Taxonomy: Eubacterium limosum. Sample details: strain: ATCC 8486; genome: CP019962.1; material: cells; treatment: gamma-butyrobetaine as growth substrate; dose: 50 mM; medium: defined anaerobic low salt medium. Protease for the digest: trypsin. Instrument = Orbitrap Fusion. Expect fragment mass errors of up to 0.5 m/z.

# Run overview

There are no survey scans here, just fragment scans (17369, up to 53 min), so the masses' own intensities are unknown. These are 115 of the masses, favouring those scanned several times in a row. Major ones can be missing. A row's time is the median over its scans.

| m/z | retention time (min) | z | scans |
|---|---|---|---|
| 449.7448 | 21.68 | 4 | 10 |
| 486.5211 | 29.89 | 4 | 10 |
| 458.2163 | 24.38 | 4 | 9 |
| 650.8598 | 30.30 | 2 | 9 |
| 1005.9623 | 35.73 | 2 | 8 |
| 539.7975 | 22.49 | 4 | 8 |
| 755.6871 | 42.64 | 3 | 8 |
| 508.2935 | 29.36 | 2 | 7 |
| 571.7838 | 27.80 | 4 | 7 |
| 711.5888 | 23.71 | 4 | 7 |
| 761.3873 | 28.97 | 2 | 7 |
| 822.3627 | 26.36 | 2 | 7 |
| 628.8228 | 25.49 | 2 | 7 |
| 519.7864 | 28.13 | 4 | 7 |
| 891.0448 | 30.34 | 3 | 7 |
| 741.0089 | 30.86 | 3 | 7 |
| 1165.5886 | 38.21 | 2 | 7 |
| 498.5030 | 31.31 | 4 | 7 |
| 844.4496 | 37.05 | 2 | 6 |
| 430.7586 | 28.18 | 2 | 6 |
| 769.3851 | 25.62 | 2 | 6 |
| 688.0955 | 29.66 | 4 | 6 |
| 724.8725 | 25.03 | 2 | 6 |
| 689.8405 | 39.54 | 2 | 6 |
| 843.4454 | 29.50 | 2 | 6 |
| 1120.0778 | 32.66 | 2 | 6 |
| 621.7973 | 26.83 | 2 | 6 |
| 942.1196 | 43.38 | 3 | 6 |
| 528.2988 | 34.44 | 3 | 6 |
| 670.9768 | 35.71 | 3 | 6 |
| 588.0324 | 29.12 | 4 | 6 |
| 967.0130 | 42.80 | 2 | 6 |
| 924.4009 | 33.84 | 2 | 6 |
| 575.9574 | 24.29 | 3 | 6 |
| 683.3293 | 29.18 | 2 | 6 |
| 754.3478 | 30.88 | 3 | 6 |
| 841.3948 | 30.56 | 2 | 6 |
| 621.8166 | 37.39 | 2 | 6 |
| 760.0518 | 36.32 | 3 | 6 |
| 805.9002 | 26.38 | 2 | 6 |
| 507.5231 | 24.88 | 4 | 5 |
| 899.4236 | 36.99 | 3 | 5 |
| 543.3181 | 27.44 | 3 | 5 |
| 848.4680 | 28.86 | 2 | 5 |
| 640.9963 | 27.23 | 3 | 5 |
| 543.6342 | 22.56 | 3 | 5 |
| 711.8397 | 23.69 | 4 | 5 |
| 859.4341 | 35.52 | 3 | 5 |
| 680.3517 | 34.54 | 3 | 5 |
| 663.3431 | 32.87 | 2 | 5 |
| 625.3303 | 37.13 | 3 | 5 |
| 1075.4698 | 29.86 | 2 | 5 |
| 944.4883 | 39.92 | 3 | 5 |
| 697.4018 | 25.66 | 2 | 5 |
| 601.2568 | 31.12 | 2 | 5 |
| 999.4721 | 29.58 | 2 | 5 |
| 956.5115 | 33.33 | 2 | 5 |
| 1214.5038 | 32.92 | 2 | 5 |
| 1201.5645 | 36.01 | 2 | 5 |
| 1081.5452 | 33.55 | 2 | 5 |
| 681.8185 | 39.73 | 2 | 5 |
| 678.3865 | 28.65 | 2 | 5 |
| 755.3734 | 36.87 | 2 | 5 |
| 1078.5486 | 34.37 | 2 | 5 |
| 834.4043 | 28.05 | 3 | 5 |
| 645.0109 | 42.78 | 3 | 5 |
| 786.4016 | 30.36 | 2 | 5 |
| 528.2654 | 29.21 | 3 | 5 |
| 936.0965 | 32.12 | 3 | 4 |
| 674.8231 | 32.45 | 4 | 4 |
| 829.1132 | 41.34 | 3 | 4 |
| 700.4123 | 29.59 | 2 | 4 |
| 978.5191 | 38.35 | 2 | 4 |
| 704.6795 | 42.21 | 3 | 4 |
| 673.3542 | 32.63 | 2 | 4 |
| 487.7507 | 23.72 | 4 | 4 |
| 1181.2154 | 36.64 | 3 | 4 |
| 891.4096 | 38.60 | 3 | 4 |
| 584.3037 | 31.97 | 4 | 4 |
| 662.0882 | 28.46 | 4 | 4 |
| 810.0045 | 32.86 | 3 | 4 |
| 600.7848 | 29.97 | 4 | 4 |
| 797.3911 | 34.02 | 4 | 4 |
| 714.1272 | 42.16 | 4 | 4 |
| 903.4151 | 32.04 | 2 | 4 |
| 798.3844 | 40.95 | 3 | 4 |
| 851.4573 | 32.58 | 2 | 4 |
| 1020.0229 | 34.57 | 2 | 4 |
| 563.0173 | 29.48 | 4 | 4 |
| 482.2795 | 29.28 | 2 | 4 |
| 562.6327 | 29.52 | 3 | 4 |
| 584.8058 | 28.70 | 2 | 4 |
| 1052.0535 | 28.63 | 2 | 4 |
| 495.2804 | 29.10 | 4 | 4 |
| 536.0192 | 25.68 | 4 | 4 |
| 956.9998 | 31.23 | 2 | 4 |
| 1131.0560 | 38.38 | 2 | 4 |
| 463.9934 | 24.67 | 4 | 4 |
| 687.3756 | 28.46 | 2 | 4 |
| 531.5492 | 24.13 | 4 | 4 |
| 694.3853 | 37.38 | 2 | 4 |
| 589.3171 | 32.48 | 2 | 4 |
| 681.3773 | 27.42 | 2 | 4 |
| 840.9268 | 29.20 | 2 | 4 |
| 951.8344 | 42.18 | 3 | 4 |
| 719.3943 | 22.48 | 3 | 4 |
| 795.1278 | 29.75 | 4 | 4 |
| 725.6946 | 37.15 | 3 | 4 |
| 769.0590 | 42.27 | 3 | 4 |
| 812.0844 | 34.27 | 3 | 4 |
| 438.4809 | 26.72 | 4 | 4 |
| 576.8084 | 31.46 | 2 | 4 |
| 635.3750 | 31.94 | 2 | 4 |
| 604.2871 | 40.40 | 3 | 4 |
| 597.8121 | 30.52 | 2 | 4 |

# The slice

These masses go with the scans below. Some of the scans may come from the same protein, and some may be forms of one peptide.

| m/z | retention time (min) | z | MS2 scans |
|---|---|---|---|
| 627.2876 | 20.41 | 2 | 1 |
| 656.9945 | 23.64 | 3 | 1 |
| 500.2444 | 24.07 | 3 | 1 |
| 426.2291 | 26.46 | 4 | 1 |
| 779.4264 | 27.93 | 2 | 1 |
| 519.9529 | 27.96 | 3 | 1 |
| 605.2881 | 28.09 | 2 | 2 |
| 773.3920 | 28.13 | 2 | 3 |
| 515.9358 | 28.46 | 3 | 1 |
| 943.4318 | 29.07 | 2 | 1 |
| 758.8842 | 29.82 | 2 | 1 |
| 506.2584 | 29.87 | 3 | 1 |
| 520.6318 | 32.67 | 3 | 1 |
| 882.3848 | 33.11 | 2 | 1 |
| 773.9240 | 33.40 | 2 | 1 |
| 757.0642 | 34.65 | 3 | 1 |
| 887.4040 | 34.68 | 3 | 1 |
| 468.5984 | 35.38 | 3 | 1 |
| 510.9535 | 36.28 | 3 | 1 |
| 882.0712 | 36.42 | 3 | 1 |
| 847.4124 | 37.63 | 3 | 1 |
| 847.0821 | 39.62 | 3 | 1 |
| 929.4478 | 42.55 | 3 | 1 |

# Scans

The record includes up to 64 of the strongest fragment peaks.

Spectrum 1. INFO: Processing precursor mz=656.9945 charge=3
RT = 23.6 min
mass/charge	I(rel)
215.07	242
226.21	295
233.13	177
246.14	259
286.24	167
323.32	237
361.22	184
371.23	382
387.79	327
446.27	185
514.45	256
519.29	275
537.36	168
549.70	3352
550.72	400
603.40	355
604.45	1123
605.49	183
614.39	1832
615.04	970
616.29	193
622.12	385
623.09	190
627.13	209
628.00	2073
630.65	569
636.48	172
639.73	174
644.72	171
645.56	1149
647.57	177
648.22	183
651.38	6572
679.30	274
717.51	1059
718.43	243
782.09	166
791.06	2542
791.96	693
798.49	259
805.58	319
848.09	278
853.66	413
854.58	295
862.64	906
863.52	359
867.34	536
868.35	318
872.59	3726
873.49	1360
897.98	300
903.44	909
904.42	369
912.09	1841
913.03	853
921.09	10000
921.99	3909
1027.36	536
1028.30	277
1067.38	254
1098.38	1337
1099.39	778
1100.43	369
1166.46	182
What each peak is: 226.21 -> b2 | 246.14 -> y2 | 323.32 -> y5 2+ | 371.23 -> b3-H2O | 387.79 -> y6 2+ | 519.29 -> b4-NH3 | 603.40 -> y10 2+ | 614.39 -> y15 3+ | 645.56 -> y5 | 651.38 -> p-H2O 3+ | 717.51 -> y12 2+ | 791.06 -> y13 2+ | 805.58 -> b13 2+ | 862.64 -> b14 2+ | 872.59 -> y14 2+ | 903.44 -> y7 | 904.42 -> y7 M+1 | 912.09 -> b15 2+ or y15-H2O 2+ | 921.09 -> y15 2+
Call: KPYFEVSSQEERENVK - 0.99

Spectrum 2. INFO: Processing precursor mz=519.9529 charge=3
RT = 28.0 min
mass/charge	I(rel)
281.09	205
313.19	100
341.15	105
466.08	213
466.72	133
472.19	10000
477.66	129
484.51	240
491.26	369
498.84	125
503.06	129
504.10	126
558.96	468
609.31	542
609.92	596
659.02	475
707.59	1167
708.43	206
What each peak is: 472.19 -> y13 3+ | 491.26 -> y14 3+ | 558.96 -> y10 2+ | 609.31 -> y11 2+ | 659.02 -> y12 2+ | 707.59 -> y13 2+
Call: SGPVTPWGKPALGYK - 0.90

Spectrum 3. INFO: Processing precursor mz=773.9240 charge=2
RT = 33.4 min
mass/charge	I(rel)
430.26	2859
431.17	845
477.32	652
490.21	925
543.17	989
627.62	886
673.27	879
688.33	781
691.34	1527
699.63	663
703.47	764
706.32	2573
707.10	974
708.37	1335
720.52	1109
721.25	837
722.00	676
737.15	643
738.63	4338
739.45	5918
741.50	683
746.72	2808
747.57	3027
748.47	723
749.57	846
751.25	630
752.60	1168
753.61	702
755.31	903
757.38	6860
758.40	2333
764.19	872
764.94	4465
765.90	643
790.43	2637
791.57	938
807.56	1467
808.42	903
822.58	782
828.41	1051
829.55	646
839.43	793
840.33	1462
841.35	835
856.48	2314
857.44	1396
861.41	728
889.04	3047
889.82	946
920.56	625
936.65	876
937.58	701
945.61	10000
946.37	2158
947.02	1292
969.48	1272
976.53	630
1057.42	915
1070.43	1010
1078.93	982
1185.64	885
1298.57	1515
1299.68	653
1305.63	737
What each peak is: 477.32 -> b4 | 490.21 -> y4 | 673.27 -> b6-H2O | 691.34 -> b6 | 757.38 -> y7 | 758.40 -> y7 M+1 | 764.94 -> p-H2O 2+ | 790.43 -> b7 | 791.57 -> b7 M+1 | 839.43 -> y8-NH3 | 856.48 -> y8 | 857.44 -> y8 M+1 | 969.48 -> y9 | 1057.42 -> b10 | 1070.43 -> y10 | 1185.64 -> y11 | 1298.57 -> y12 | 1299.68 -> y12 M+1
Call: TM(ox)LDTLVPAVETLK - 0.99

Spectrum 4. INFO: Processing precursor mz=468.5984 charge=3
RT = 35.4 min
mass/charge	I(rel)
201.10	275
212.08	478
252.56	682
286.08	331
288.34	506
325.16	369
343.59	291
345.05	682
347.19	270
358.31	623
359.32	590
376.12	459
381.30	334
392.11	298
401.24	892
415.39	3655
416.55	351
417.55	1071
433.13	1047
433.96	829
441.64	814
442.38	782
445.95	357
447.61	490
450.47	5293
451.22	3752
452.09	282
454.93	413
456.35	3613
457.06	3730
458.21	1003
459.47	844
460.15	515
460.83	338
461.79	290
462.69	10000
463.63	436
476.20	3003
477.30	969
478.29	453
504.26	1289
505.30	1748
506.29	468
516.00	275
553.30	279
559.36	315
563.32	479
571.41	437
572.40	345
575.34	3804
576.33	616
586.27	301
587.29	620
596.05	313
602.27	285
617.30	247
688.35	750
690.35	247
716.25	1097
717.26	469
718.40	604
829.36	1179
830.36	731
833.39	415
What each peak is: 347.19 -> y3 | 392.11 -> b3 | 415.39 -> b7 2+ | 441.64 -> y8-NH3 2+ or y8-H2O 2+ | 450.47 -> y8 2+ | 462.69 -> p-H2O 3+ | 476.20 -> y4 | 477.30 -> y4 M+1 | 505.30 -> b4 | 506.29 -> b4 M+1 | 563.32 -> y10 2+ | 575.34 -> y5 | 576.33 -> y5 M+1 | 602.27 -> b5 | 688.35 -> y6 | 716.25 -> b6 | 717.26 -> b6 M+1 | 829.36 -> b7 | 830.36 -> b7 M+1
Call: YDLIPNLVETVK - 0.99

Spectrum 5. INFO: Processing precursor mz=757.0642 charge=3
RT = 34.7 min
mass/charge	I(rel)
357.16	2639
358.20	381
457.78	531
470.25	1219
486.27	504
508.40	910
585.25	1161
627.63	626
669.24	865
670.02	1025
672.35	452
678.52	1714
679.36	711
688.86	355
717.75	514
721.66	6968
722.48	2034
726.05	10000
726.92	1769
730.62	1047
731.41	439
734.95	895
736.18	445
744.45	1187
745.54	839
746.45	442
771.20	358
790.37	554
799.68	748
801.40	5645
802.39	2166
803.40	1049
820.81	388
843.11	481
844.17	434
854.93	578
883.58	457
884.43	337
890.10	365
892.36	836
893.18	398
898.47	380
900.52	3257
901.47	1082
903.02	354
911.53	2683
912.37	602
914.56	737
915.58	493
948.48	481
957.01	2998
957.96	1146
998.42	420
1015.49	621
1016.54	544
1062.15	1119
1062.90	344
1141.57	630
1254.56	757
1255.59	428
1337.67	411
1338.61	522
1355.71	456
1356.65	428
What each peak is: 357.16 -> y3 | 358.20 -> y3 M+1 | 457.78 -> y8 2+ | 470.25 -> y4 | 486.27 -> b5 | 508.40 -> y9 2+ | 585.25 -> b6 | 669.24 -> b14-H2O 2+ | 672.35 -> b7 | 678.52 -> b14 2+ | 726.05 -> b15-H2O 2+ | 734.95 -> b15 2+ | 744.45 -> y6 | 790.37 -> y15-H2O 2+ | 801.40 -> y7 | 802.39 -> y7 M+1 | 843.11 -> y16 2+ | 892.36 -> y17 2+ | 900.52 -> b18 2+ | 914.56 -> y8 | 915.58 -> y8 M+1 | 957.01 -> b19 2+ | 1015.49 -> y9 | 1062.15 -> b21 2+ | 1141.57 -> b12 | 1254.56 -> b13 | 1255.59 -> b13 M+1 | 1337.67 -> b14-H2O | 1355.71 -> b14 | 1356.65 -> b14 M+1
Call: VGDTIVSGPEADITIGNC(cam)LPLK - 0.99

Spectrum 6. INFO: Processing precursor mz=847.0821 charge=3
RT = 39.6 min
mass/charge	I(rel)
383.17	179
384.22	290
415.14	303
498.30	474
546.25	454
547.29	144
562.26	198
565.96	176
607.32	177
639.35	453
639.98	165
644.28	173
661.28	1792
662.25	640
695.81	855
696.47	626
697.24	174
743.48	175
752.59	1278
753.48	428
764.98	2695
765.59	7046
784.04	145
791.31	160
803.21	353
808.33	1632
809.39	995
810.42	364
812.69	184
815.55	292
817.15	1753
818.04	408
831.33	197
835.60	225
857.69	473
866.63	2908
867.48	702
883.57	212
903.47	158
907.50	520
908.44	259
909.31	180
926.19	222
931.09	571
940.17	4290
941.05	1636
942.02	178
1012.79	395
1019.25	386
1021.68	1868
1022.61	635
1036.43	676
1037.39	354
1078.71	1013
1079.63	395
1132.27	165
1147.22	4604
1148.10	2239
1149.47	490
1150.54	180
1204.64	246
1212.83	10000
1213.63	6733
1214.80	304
What each peak is: 384.22 -> y3 | 498.30 -> y4 | 607.32 -> b6 | 639.35 -> b14 2+ | 661.28 -> y5 | 662.25 -> y5 M+1 | 695.81 -> b15 2+ | 752.59 -> b16 2+ | 808.33 -> y6 | 809.39 -> y6 M+1 | 817.15 -> b17 2+ | 866.63 -> b18 2+ | 903.47 -> b10 | 907.50 -> y7 | 908.44 -> y7 M+1 | 931.09 -> b19-H2O 2+ | 940.17 -> b19 2+ | 1021.68 -> b20 2+ | 1036.43 -> y8 | 1037.39 -> y8 M+1 | 1078.71 -> b21 2+ | 1147.22 -> b22 2+ | 1212.83 -> b23 2+
Call: AIGHLDPGAASSAEILEVFYNHMP - 0.99

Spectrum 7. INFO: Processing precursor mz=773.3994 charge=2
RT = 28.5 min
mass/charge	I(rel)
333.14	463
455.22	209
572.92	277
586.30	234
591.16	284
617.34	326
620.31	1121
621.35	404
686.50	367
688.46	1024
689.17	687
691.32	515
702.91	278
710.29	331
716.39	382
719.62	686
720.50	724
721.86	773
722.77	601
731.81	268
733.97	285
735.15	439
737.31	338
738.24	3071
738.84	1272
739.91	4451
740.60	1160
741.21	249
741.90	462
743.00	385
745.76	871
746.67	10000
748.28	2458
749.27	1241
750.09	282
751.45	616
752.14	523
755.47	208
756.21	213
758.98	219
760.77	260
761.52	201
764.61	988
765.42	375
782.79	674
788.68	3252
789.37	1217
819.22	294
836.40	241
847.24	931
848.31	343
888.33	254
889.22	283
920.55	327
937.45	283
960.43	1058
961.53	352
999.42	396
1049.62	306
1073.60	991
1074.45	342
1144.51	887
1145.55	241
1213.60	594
What each peak is: 333.14 -> y3 | 455.22 -> b5-H2O | 586.30 -> b6 | 620.31 -> y11-H2O 2+ | 710.29 -> y6 | 764.61 -> p-H2O 2+ | 836.40 -> b8 | 847.24 -> y7 | 848.31 -> y7 M+1 | 960.43 -> y8 | 961.53 -> y8 M+1 | 999.42 -> b9 | 1073.60 -> y9 | 1074.45 -> y9 M+1 | 1144.51 -> y10 | 1145.55 -> y10 M+1 | 1213.60 -> b11
Call: SSNIALIHYVDGEK - 0.99

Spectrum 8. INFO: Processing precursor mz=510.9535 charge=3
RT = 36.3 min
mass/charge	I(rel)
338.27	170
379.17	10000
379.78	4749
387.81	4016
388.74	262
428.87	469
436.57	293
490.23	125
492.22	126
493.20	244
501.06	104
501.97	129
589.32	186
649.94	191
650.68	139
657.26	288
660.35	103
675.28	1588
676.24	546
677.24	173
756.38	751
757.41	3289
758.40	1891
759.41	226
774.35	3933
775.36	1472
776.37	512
Against scan 3, this peptide measures about 15.99 Da lighter. Recurring here: scan 3's y7. Shifted by that mass: scan 3's b6 to 675.28, b7 to 774.35.
What each peak is: 379.17 -> y7 2+ | 387.81 -> b7 2+ | 428.87 -> y8 2+ | 657.26 -> b6-H2O | 675.28 -> b6 | 676.24 -> b6 M+1 | 756.38 -> b7-H2O | 757.41 -> y7 | 758.40 -> y7 M+1 | 774.35 -> b7 | 775.36 -> b7 M+1
Call: TMLDTLVPAVETLK - 0.90

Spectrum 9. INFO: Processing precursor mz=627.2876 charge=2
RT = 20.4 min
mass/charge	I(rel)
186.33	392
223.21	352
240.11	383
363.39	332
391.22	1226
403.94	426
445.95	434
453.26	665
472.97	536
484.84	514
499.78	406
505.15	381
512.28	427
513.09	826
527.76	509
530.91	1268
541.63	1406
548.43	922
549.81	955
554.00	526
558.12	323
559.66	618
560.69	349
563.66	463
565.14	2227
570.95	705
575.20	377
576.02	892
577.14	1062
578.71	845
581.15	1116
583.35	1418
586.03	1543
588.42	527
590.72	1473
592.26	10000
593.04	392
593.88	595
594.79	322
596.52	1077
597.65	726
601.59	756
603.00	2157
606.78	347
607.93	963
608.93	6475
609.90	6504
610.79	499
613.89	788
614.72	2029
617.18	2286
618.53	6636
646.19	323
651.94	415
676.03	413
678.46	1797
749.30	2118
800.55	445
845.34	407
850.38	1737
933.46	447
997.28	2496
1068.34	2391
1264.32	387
What each peak is: 240.11 -> b3-NH3 | 391.22 -> y3 | 403.94 -> b4 | 505.15 -> b5 | 558.12 -> b6-H2O | 576.02 -> b6 | 618.53 -> p-H2O 2+ | 646.19 -> b7-NH3 | 678.46 -> y6 | 749.30 -> y7 | 845.34 -> b9-H2O | 850.38 -> y8 | 997.28 -> y9 | 1068.34 -> y10
Call: NAAM(ox)TASSIDEK - 0.99

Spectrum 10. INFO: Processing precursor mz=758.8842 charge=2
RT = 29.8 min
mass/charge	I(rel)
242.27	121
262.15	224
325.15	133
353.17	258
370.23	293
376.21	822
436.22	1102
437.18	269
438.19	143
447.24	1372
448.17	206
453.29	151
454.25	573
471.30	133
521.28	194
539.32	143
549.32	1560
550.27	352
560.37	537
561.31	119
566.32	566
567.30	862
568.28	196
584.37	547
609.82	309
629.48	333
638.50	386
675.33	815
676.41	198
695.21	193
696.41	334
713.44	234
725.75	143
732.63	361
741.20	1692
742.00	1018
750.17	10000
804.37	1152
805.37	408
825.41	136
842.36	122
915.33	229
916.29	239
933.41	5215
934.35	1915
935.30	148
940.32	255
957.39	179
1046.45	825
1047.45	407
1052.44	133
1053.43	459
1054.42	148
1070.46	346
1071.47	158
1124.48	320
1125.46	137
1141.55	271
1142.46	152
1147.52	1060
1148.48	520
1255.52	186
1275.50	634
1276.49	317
What each peak is: 262.15 -> y2 | 353.17 -> b3-NH3 | 370.23 -> b3 | 376.21 -> y3 | 447.24 -> y4 | 448.17 -> y4 M+1 | 453.29 -> b4-H2O | 454.25 -> b4-NH3 | 471.30 -> b4 | 560.37 -> y5 | 561.31 -> y5 M+1 | 566.32 -> b5-H2O | 567.30 -> b5-NH3 | 568.28 -> b5-NH3 M+1 | 584.37 -> b5 | 638.50 -> y11 2+ | 675.33 -> y6 | 676.41 -> y6 M+1 | 696.41 -> b6-NH3 | 713.44 -> b6 | 750.17 -> p-H2O 2+ | 804.37 -> y7 | 805.37 -> y7 M+1 | 915.33 -> y8-H2O | 933.41 -> y8 | 934.35 -> y8 M+1 | 1046.45 -> y9 | 1047.45 -> y9 M+1 | 1053.43 -> b9-NH3 | 1054.42 -> b9-NH3 M+1 | 1070.46 -> b9 | 1071.47 -> b9 M+1 | 1124.48 -> b10-NH3 | 1125.46 -> b10-NH3 M+1 | 1141.55 -> b10 | 1142.46 -> b10 M+1 | 1147.52 -> y10 | 1148.48 -> y10 M+1 | 1275.50 -> y11 | 1276.49 -> y11 M+1
Call: QLQTIEEDIANSR - 0.99

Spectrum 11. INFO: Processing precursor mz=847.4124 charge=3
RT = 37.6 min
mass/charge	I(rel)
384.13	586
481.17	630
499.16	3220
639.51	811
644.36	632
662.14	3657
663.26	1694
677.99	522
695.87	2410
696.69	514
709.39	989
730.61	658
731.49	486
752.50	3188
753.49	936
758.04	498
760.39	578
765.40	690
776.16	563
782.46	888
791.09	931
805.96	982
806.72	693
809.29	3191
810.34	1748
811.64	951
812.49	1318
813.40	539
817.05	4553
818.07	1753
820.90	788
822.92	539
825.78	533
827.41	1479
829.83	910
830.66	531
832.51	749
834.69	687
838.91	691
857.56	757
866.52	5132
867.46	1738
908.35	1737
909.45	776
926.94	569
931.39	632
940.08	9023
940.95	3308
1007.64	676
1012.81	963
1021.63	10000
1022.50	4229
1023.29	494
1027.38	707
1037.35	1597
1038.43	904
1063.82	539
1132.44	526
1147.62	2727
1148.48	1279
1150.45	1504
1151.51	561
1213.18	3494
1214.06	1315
Compared with scan 6, this peptide measures about 0.99 Da heavier. Shared peaks include scan 6's b16 2+, b17 2+, b18 2+, b19 2+, b20 2+, b22 2+, b23 2+ and y3.
What each peak is: 384.13 -> y3 | 481.17 -> y4-H2O | 499.16 -> y4 | 639.51 -> b14 2+ | 662.14 -> y5 | 663.26 -> y5 M+1 | 695.87 -> b15 2+ | 752.50 -> b16 2+ | 809.29 -> y6 | 810.34 -> y6 M+1 | 817.05 -> b17 2+ | 832.51 -> b9 | 866.52 -> b18 2+ | 908.35 -> y7 | 909.45 -> y7 M+1 | 940.08 -> b19 2+ | 1021.63 -> b20 2+ | 1037.35 -> y8 | 1038.43 -> y8 M+1 | 1132.44 -> y9-H2O | 1147.62 -> b22 2+ | 1150.45 -> y9 | 1151.51 -> y9 M+1 | 1213.18 -> b23 2+
Call: AIGHLDPGAASSAEILEVFYN(deam)HMP - 0.95

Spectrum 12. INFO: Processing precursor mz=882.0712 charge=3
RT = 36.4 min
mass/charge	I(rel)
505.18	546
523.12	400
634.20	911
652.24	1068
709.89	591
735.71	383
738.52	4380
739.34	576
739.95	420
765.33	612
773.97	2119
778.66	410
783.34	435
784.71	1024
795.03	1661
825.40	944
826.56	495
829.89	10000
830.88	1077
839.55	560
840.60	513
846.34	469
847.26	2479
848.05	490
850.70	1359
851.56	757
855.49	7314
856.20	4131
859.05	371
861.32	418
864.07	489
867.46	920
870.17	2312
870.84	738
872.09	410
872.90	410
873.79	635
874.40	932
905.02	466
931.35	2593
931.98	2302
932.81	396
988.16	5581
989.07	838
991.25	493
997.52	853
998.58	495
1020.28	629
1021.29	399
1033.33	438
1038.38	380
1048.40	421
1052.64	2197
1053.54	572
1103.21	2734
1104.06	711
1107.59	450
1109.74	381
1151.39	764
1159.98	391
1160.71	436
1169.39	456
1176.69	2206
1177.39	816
What each peak is: 652.24 -> b5-H2O or y12 2+ | 709.89 -> y13 2+ | 738.52 -> y14 2+ | 765.33 -> b6-H2O | 783.34 -> b6 | 784.71 -> y22 3+ | 795.03 -> y15 2+ | 874.40 -> y17 2+ | 931.35 -> y18 2+ | 988.16 -> y19 2+ | 1052.64 -> y20 2+ | 1103.21 -> y21 2+ | 1169.39 -> b10 | 1176.69 -> y22 2+
Call: EYFTELDSAIGDGDHGMNLSIGFR - 0.99

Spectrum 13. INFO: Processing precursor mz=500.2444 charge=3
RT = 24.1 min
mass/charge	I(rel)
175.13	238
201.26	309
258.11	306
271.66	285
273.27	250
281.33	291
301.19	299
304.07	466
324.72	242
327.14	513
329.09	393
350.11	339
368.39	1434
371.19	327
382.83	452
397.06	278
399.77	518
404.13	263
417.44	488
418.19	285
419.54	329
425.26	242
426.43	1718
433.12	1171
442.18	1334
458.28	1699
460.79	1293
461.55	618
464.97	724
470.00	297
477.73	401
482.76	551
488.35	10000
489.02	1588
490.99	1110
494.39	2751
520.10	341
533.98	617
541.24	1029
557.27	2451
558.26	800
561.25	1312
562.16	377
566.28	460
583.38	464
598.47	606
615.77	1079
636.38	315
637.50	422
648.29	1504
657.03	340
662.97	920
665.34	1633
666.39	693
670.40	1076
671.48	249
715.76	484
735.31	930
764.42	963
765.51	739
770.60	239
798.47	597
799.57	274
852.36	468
Compared with scan 1, this peptide measures about 470.25 Da lighter. Shifted by that mass, divided by the ion's charge: scan 1's y5 to 175.13 (y1 here), y7 to 433.12 (y3 here), y10 2+ to 368.39 (y6 2+ here).
What each peak is: 175.13 -> y1 | 304.07 -> y2 | 368.39 -> y6 2+ | 371.19 -> b3-H2O | 382.83 -> b6 2+ | 426.43 -> b7 2+ | 433.12 -> y3 | 460.79 -> b8-H2O 2+ | 494.39 -> p-H2O 3+ | 561.25 -> y4 | 562.16 -> y4 M+1 | 648.29 -> y5 | 662.97 -> b11 2+ | 665.34 -> b5 | 666.39 -> b5 M+1 | 735.31 -> y6 | 764.42 -> b6
Call: KPYFEVSSQEER - 0.99

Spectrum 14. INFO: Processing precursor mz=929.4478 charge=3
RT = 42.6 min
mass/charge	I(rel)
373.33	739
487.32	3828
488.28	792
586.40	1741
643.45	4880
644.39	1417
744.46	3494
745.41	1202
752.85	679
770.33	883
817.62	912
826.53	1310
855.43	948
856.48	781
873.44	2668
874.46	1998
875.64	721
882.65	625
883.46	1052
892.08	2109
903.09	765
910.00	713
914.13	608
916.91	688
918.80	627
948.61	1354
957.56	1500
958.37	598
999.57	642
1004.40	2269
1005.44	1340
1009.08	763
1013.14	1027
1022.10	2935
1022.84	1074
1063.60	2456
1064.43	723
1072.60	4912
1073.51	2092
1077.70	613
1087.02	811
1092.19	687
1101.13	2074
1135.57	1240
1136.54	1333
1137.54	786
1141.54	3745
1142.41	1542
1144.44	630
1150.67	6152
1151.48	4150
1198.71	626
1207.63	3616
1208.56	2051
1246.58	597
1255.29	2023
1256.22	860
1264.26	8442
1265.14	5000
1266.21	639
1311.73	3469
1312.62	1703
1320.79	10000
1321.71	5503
What each peak is: 373.33 -> y3 | 487.32 -> y4 | 488.28 -> y4 M+1 | 586.40 -> y5 | 643.45 -> y6 | 644.39 -> y6 M+1 | 744.46 -> y7 | 745.41 -> y7 M+1 | 752.85 -> b14-H2O 2+ | 770.33 -> b8 | 826.53 -> b15 2+ | 855.43 -> y8-H2O | 873.44 -> y8 | 892.08 -> b16 2+ | 948.61 -> b17-H2O 2+ | 957.56 -> b17 2+ | 1004.40 -> y9 | 1005.44 -> y9 M+1 | 1009.08 -> y17 2+ | 1013.14 -> b18-H2O 2+ | 1022.10 -> b18 2+ | 1063.60 -> b19-H2O 2+ | 1072.60 -> b19 2+ | 1087.02 -> y19 2+ | 1101.13 -> b20 2+ | 1135.57 -> y10 | 1141.54 -> b21-H2O 2+ | 1144.44 -> y20 2+ | 1150.67 -> b21 2+ | 1198.71 -> b22-H2O 2+ | 1207.63 -> b22 2+ | 1246.58 -> y11-H2O | 1255.29 -> b23-H2O 2+ | 1264.26 -> b23 2+ | 1311.73 -> b24-H2O 2+ | 1320.79 -> b24 2+
Call: TKGPDDGVTFDEFIEMMETGVNIIK - 0.99

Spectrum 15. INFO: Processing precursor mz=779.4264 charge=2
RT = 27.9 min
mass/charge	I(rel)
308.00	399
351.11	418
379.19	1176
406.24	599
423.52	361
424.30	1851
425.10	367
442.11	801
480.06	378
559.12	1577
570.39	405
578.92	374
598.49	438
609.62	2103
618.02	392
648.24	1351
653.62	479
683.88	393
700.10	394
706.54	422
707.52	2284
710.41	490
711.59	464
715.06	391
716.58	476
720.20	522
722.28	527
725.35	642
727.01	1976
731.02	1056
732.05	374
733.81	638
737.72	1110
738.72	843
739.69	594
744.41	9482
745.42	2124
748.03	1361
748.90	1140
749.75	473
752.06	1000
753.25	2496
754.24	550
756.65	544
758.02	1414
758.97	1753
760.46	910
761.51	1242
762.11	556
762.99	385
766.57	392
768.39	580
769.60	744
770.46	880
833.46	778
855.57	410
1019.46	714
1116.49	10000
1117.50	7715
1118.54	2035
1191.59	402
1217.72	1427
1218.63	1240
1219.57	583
The same neutral mass as scan 2, in a different charge state and at about the same time. The peaks in common include scan 2's y10 2+, y11 2+ and y13 2+.
What each peak is: 424.30 -> b5-H2O | 442.11 -> b5 | 480.06 -> y4 | 559.12 -> y10 2+ | 609.62 -> y11 2+ | 648.24 -> y6 | 707.52 -> y13 2+ | 725.35 -> b7 | 727.01 -> y14-H2O 2+ | 770.46 -> p-H2O 2+ | 833.46 -> y8 | 1019.46 -> y9 | 1116.49 -> y10 | 1117.50 -> y10 M+1 | 1191.59 -> b12 | 1217.72 -> y11 | 1218.63 -> y11 M+1
Call: SGPVTPWGKPALGYK - 0.99

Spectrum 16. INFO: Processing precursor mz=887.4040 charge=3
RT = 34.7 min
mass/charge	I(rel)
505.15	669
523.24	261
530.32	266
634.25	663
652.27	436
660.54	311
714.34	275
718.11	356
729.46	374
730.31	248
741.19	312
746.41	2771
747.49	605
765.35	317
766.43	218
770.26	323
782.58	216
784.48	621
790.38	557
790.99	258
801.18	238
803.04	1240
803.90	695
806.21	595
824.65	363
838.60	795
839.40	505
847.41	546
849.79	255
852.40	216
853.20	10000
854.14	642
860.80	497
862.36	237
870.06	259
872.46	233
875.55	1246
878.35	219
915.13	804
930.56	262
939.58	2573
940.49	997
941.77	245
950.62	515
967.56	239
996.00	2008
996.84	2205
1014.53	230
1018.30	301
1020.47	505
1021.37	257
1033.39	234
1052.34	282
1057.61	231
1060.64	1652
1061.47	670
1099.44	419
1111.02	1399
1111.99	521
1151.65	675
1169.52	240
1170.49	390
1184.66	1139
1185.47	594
Compared with scan 12, this peptide measures about 16.00 Da heavier. Shared peaks include that scan's b10. Moved by the same mass, divided by the ion's charge: that scan's y14 2+ to 746.41, y15 2+ to 803.04, y18 2+ to 939.58, y19 2+ to 996.00, y20 2+ to 1060.64.
What each peak is: 746.41 -> y14 2+ | 803.04 -> y15 2+ | 939.58 -> y18 2+ | 996.00 -> y19 2+ | 1060.64 -> y20 2+ | 1111.02 -> y21 2+ | 1169.52 -> b10 | 1184.66 -> y22 2+
Call: EYFTELDSAIGDGDHGM(ox)NLSIGFR - 0.98

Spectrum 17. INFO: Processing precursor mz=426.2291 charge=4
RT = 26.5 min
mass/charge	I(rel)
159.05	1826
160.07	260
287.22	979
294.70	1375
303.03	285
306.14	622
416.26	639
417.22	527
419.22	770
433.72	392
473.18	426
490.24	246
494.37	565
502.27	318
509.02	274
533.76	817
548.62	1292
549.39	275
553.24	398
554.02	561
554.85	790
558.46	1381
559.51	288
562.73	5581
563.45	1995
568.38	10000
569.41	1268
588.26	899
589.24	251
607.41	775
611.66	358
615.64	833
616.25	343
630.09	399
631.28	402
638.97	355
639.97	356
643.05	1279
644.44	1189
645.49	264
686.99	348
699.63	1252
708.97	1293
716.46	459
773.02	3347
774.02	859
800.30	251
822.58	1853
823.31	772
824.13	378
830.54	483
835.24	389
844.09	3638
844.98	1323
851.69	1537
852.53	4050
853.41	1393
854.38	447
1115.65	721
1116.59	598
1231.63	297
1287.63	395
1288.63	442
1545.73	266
What each peak is: 433.72 -> y7 2+ | 473.18 -> b5 | 502.27 -> y8 2+ | 558.46 -> a6 or y9 2+ | 568.38 -> b6-H2O | 569.41 -> b6-H2O M+1 | 607.41 -> b11 2+ | 615.64 -> y10 2+
Call: SSNIALIHYVDGEKR - 0.95

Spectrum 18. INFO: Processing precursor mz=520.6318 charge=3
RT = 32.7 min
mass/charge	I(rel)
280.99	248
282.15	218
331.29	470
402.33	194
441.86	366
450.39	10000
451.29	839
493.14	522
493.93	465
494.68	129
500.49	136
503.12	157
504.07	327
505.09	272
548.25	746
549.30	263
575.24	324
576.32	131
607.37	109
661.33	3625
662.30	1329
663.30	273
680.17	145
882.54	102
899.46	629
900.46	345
Relative to scan 4, the neutral mass is about 156.10 Da heavier. The peaks in common include that scan's y5 and y8 2+. Moved by the same mass, divided by the ion's charge: scan 4's b3 to 548.25 (b4 here), b4 to 661.33 (b5 here), b7 2+ to 493.14 (b8 2+ here).
What each peak is: 331.29 -> b5 2+ | 450.39 -> y8 2+ | 493.14 -> b8 2+ | 548.25 -> b4 | 549.30 -> b4 M+1 | 575.24 -> y5 | 576.32 -> y5 M+1 | 661.33 -> b5 | 662.30 -> b5 M+1 | 899.46 -> y8 | 900.46 -> y8 M+1
Call: RYDLIPNLVETVK - 0.90

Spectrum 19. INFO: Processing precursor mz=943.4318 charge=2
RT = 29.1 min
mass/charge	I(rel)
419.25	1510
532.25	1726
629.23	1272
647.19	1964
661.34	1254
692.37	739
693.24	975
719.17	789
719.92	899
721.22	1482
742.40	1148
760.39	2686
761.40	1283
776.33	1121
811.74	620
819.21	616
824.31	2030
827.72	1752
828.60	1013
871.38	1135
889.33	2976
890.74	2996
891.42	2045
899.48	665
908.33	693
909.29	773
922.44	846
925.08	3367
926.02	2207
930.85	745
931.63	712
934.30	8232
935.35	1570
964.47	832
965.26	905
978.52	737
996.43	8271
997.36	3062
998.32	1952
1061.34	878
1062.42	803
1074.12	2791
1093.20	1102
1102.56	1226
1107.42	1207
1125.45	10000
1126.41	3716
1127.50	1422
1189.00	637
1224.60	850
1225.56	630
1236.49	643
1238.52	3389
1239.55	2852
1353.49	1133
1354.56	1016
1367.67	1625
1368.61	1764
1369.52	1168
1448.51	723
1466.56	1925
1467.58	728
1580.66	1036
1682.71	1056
What each peak is: none made
Call: none found

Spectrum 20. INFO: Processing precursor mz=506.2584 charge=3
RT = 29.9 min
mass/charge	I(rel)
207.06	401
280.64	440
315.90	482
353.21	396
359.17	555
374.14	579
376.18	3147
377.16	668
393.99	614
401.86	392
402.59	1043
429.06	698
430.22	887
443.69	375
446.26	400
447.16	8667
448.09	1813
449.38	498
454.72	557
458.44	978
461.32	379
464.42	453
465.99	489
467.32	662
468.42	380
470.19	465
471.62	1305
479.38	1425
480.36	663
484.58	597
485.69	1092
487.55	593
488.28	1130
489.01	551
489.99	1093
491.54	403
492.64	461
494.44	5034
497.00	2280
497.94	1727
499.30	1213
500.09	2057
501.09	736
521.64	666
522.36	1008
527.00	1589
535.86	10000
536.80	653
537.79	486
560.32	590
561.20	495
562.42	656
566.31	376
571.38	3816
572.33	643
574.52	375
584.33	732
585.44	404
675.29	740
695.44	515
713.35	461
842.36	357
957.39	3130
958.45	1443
The same neutral mass as scan 10, in a different charge state and at about the same time. Shared peaks include scan 10's b5, b6, y3, y4, y5 and y6.
What each peak is: 280.64 -> y5 2+ | 359.17 -> y3-NH3 | 376.18 -> y3 | 377.16 -> y3 M+1 | 402.59 -> y7 2+ | 430.22 -> y4-NH3 | 447.16 -> y4 | 448.09 -> y4 M+1 | 467.32 -> y8 2+ | 479.38 -> b8 2+ | 527.00 -> b9-H2O 2+ | 535.86 -> b9 2+ | 560.32 -> y5 | 566.31 -> b5-H2O | 571.38 -> b10 2+ | 584.33 -> b5 | 675.29 -> y6 | 713.35 -> b6 | 842.36 -> b7 | 957.39 -> b8 | 958.45 -> b8 M+1
Call: QLQTIEEDIANSR - 0.99

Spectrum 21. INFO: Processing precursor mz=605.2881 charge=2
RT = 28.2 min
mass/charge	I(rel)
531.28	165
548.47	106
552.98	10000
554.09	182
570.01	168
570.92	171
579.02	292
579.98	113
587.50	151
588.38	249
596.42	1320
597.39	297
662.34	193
What each peak is: 596.42 -> p-H2O 2+
Call: ANTNFMDLQR - 0.90

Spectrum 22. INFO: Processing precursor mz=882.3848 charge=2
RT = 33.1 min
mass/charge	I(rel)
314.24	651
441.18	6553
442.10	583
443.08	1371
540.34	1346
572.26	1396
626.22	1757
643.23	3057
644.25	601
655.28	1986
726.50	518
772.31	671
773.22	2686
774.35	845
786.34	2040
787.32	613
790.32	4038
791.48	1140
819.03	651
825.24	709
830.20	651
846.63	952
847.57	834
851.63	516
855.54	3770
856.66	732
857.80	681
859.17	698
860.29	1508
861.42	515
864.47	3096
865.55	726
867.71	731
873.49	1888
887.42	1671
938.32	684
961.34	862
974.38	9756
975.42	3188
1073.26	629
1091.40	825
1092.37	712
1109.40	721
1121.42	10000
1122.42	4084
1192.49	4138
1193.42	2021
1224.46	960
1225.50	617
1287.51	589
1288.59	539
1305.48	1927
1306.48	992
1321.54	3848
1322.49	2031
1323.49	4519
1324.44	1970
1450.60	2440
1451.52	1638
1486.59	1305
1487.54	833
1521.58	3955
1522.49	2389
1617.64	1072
What each peak is: 314.24 -> b3 | 441.18 -> y3 | 442.10 -> y3 M+1 | 443.08 -> b4 | 540.34 -> y4 | 572.26 -> b5 | 626.22 -> b6-NH3 | 643.23 -> b6 | 644.25 -> b6 M+1 | 655.28 -> y5 | 772.31 -> b7-H2O | 773.22 -> b7-NH3 | 774.35 -> b7-NH3 M+1 | 786.34 -> y6 | 787.32 -> y6 M+1 | 790.32 -> b7 | 791.48 -> b7 M+1 | 825.24 -> y14 2+ | 860.29 -> b8-NH3 | 861.42 -> b8-NH3 M+1 | 873.49 -> p-H2O 2+ | 887.42 -> y7 | 961.34 -> b9-NH3 | 974.38 -> y8 | 975.42 -> y8 M+1 | 1091.40 -> b10-H2O | 1109.40 -> b10 | 1121.42 -> y9 | 1122.42 -> y9 M+1 | 1192.49 -> y10 | 1193.42 -> y10 M+1 | 1224.46 -> b11 | 1225.50 -> b11 M+1 | 1305.48 -> b12-H2O | 1321.54 -> y11 | 1322.49 -> y11 M+1 | 1323.49 -> b12 | 1324.44 -> b12 M+1 | 1450.60 -> y12 | 1451.52 -> y12 M+1 | 1486.59 -> b13 | 1487.54 -> b13 M+1 | 1521.58 -> y13 | 1522.49 -> y13 M+1 | 1617.64 -> b14
Call: NQAEEAFSTMDVYMK - 0.99

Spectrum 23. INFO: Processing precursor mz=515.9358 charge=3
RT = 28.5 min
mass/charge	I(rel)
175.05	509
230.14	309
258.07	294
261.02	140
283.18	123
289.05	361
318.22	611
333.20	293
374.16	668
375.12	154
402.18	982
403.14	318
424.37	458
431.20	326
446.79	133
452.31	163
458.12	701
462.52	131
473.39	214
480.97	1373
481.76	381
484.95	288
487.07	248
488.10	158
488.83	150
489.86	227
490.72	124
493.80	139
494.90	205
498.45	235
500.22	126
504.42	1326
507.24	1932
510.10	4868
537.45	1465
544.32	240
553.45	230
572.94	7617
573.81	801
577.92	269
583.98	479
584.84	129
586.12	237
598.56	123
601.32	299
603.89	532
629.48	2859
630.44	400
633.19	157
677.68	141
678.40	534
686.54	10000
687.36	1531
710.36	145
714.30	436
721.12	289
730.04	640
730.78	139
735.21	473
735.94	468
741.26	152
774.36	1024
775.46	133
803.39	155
Against scan 17, the neutral mass is about 156.10 Da lighter. The peaks in common include that scan's b5. Moved by the same mass, divided by the ion's charge: scan 17's y8 2+ to 424.37 (y7 2+ here), y10 2+ to 537.45 (y9 2+ here).
What each peak is: 175.05 -> b2 | 289.05 -> b3 | 333.20 -> y3 | 402.18 -> b4 | 403.14 -> b4 M+1 | 424.37 -> y7 2+ | 431.20 -> y4-NH3 | 473.39 -> b5 | 480.97 -> y8 2+ | 510.10 -> p-H2O 3+ | 537.45 -> y9 2+ | 572.94 -> y10 2+ | 629.48 -> y11 2+ | 686.54 -> y12 2+ | 730.04 -> y13 2+
Call: SSNIALIHYVDGEK - 0.99

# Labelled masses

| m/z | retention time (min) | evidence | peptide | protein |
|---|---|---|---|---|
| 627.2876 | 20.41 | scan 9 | NAAM(ox)TASSIDEK | LemA family protein (A0AAC9QQY3) |
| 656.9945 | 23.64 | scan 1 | KPYFEVSSQEERENVK | LemA family protein (A0AAC9QQY3) |
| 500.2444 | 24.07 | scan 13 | KPYFEVSSQEER | LemA family protein (A0AAC9QQY3) |
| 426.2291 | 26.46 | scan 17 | SSNIALIHYVDGEKR | rplB |
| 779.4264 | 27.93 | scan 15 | SGPVTPWGKPALGYK | rplB |
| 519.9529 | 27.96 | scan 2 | SGPVTPWGKPALGYK | rplB |
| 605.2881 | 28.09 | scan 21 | ANTNFMDLQR | LemA family protein (A0AAC9QQY3) |
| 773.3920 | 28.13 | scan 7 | SSNIALIHYVDGEK | rplB |
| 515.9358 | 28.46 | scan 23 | SSNIALIHYVDGEK | rplB |
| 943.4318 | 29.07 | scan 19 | unknown | - |
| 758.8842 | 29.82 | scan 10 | QLQTIEEDIANSR | LemA family protein (A0AAC9QQY3) |
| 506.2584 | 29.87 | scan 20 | QLQTIEEDIANSR | LemA family protein (A0AAC9QQY3) |
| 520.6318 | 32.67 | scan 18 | RYDLIPNLVETVK | LemA family protein (A0AAC9QQY3) |
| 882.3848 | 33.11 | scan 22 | NQAEEAFSTMDVYMK | LemA family protein (A0AAC9QQY3) |
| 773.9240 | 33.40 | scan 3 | TM(ox)LDTLVPAVETLK | dhaL |
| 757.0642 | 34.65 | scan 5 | VGDTIVSGPEADITIGNC(cam)LPLK | rplB |
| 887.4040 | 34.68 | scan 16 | EYFTELDSAIGDGDHGM(ox)NLSIGFR | dhaL |
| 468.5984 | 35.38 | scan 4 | YDLIPNLVETVK | LemA family protein (A0AAC9QQY3) |
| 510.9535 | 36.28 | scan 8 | TMLDTLVPAVETLK | dhaL |
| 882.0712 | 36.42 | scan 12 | EYFTELDSAIGDGDHGMNLSIGFR | dhaL |
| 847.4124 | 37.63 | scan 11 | AIGHLDPGAASSAEILEVFYN(deam)HMP | dhaL |
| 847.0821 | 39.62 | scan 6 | AIGHLDPGAASSAEILEVFYNHMP | dhaL |
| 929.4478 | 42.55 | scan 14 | TKGPDDGVTFDEFIEMMETGVNIIK | dhaL |

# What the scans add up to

- Scans 1, 4, 9, 10, 13, 18, 20, 21 and 22: 8 peptides of LemA family protein (B2M23_00395, A0AAC9QQY3). These scans cover residues 30-44, 46-58, 76-87, 113-135 and 166-181 of its 184 residues.
- Scans 2, 5, 7, 15, 17 and 23: 4 peptides of Large ribosomal subunit protein uL2 (rplB, A0AAC9W2M6). These scans cover residues 88-102, 112-133 and 244-258 of its 277 residues.
- Scans 3, 6, 8, 11, 12, 14 and 16: 4 peptides of phosphoenolpyruvate--glycerone phosphotransferase (dhaL, A0AAC9QR66). These scans cover residues 27-50, 100-124, 135-148 and 192-215 of its 215 residues.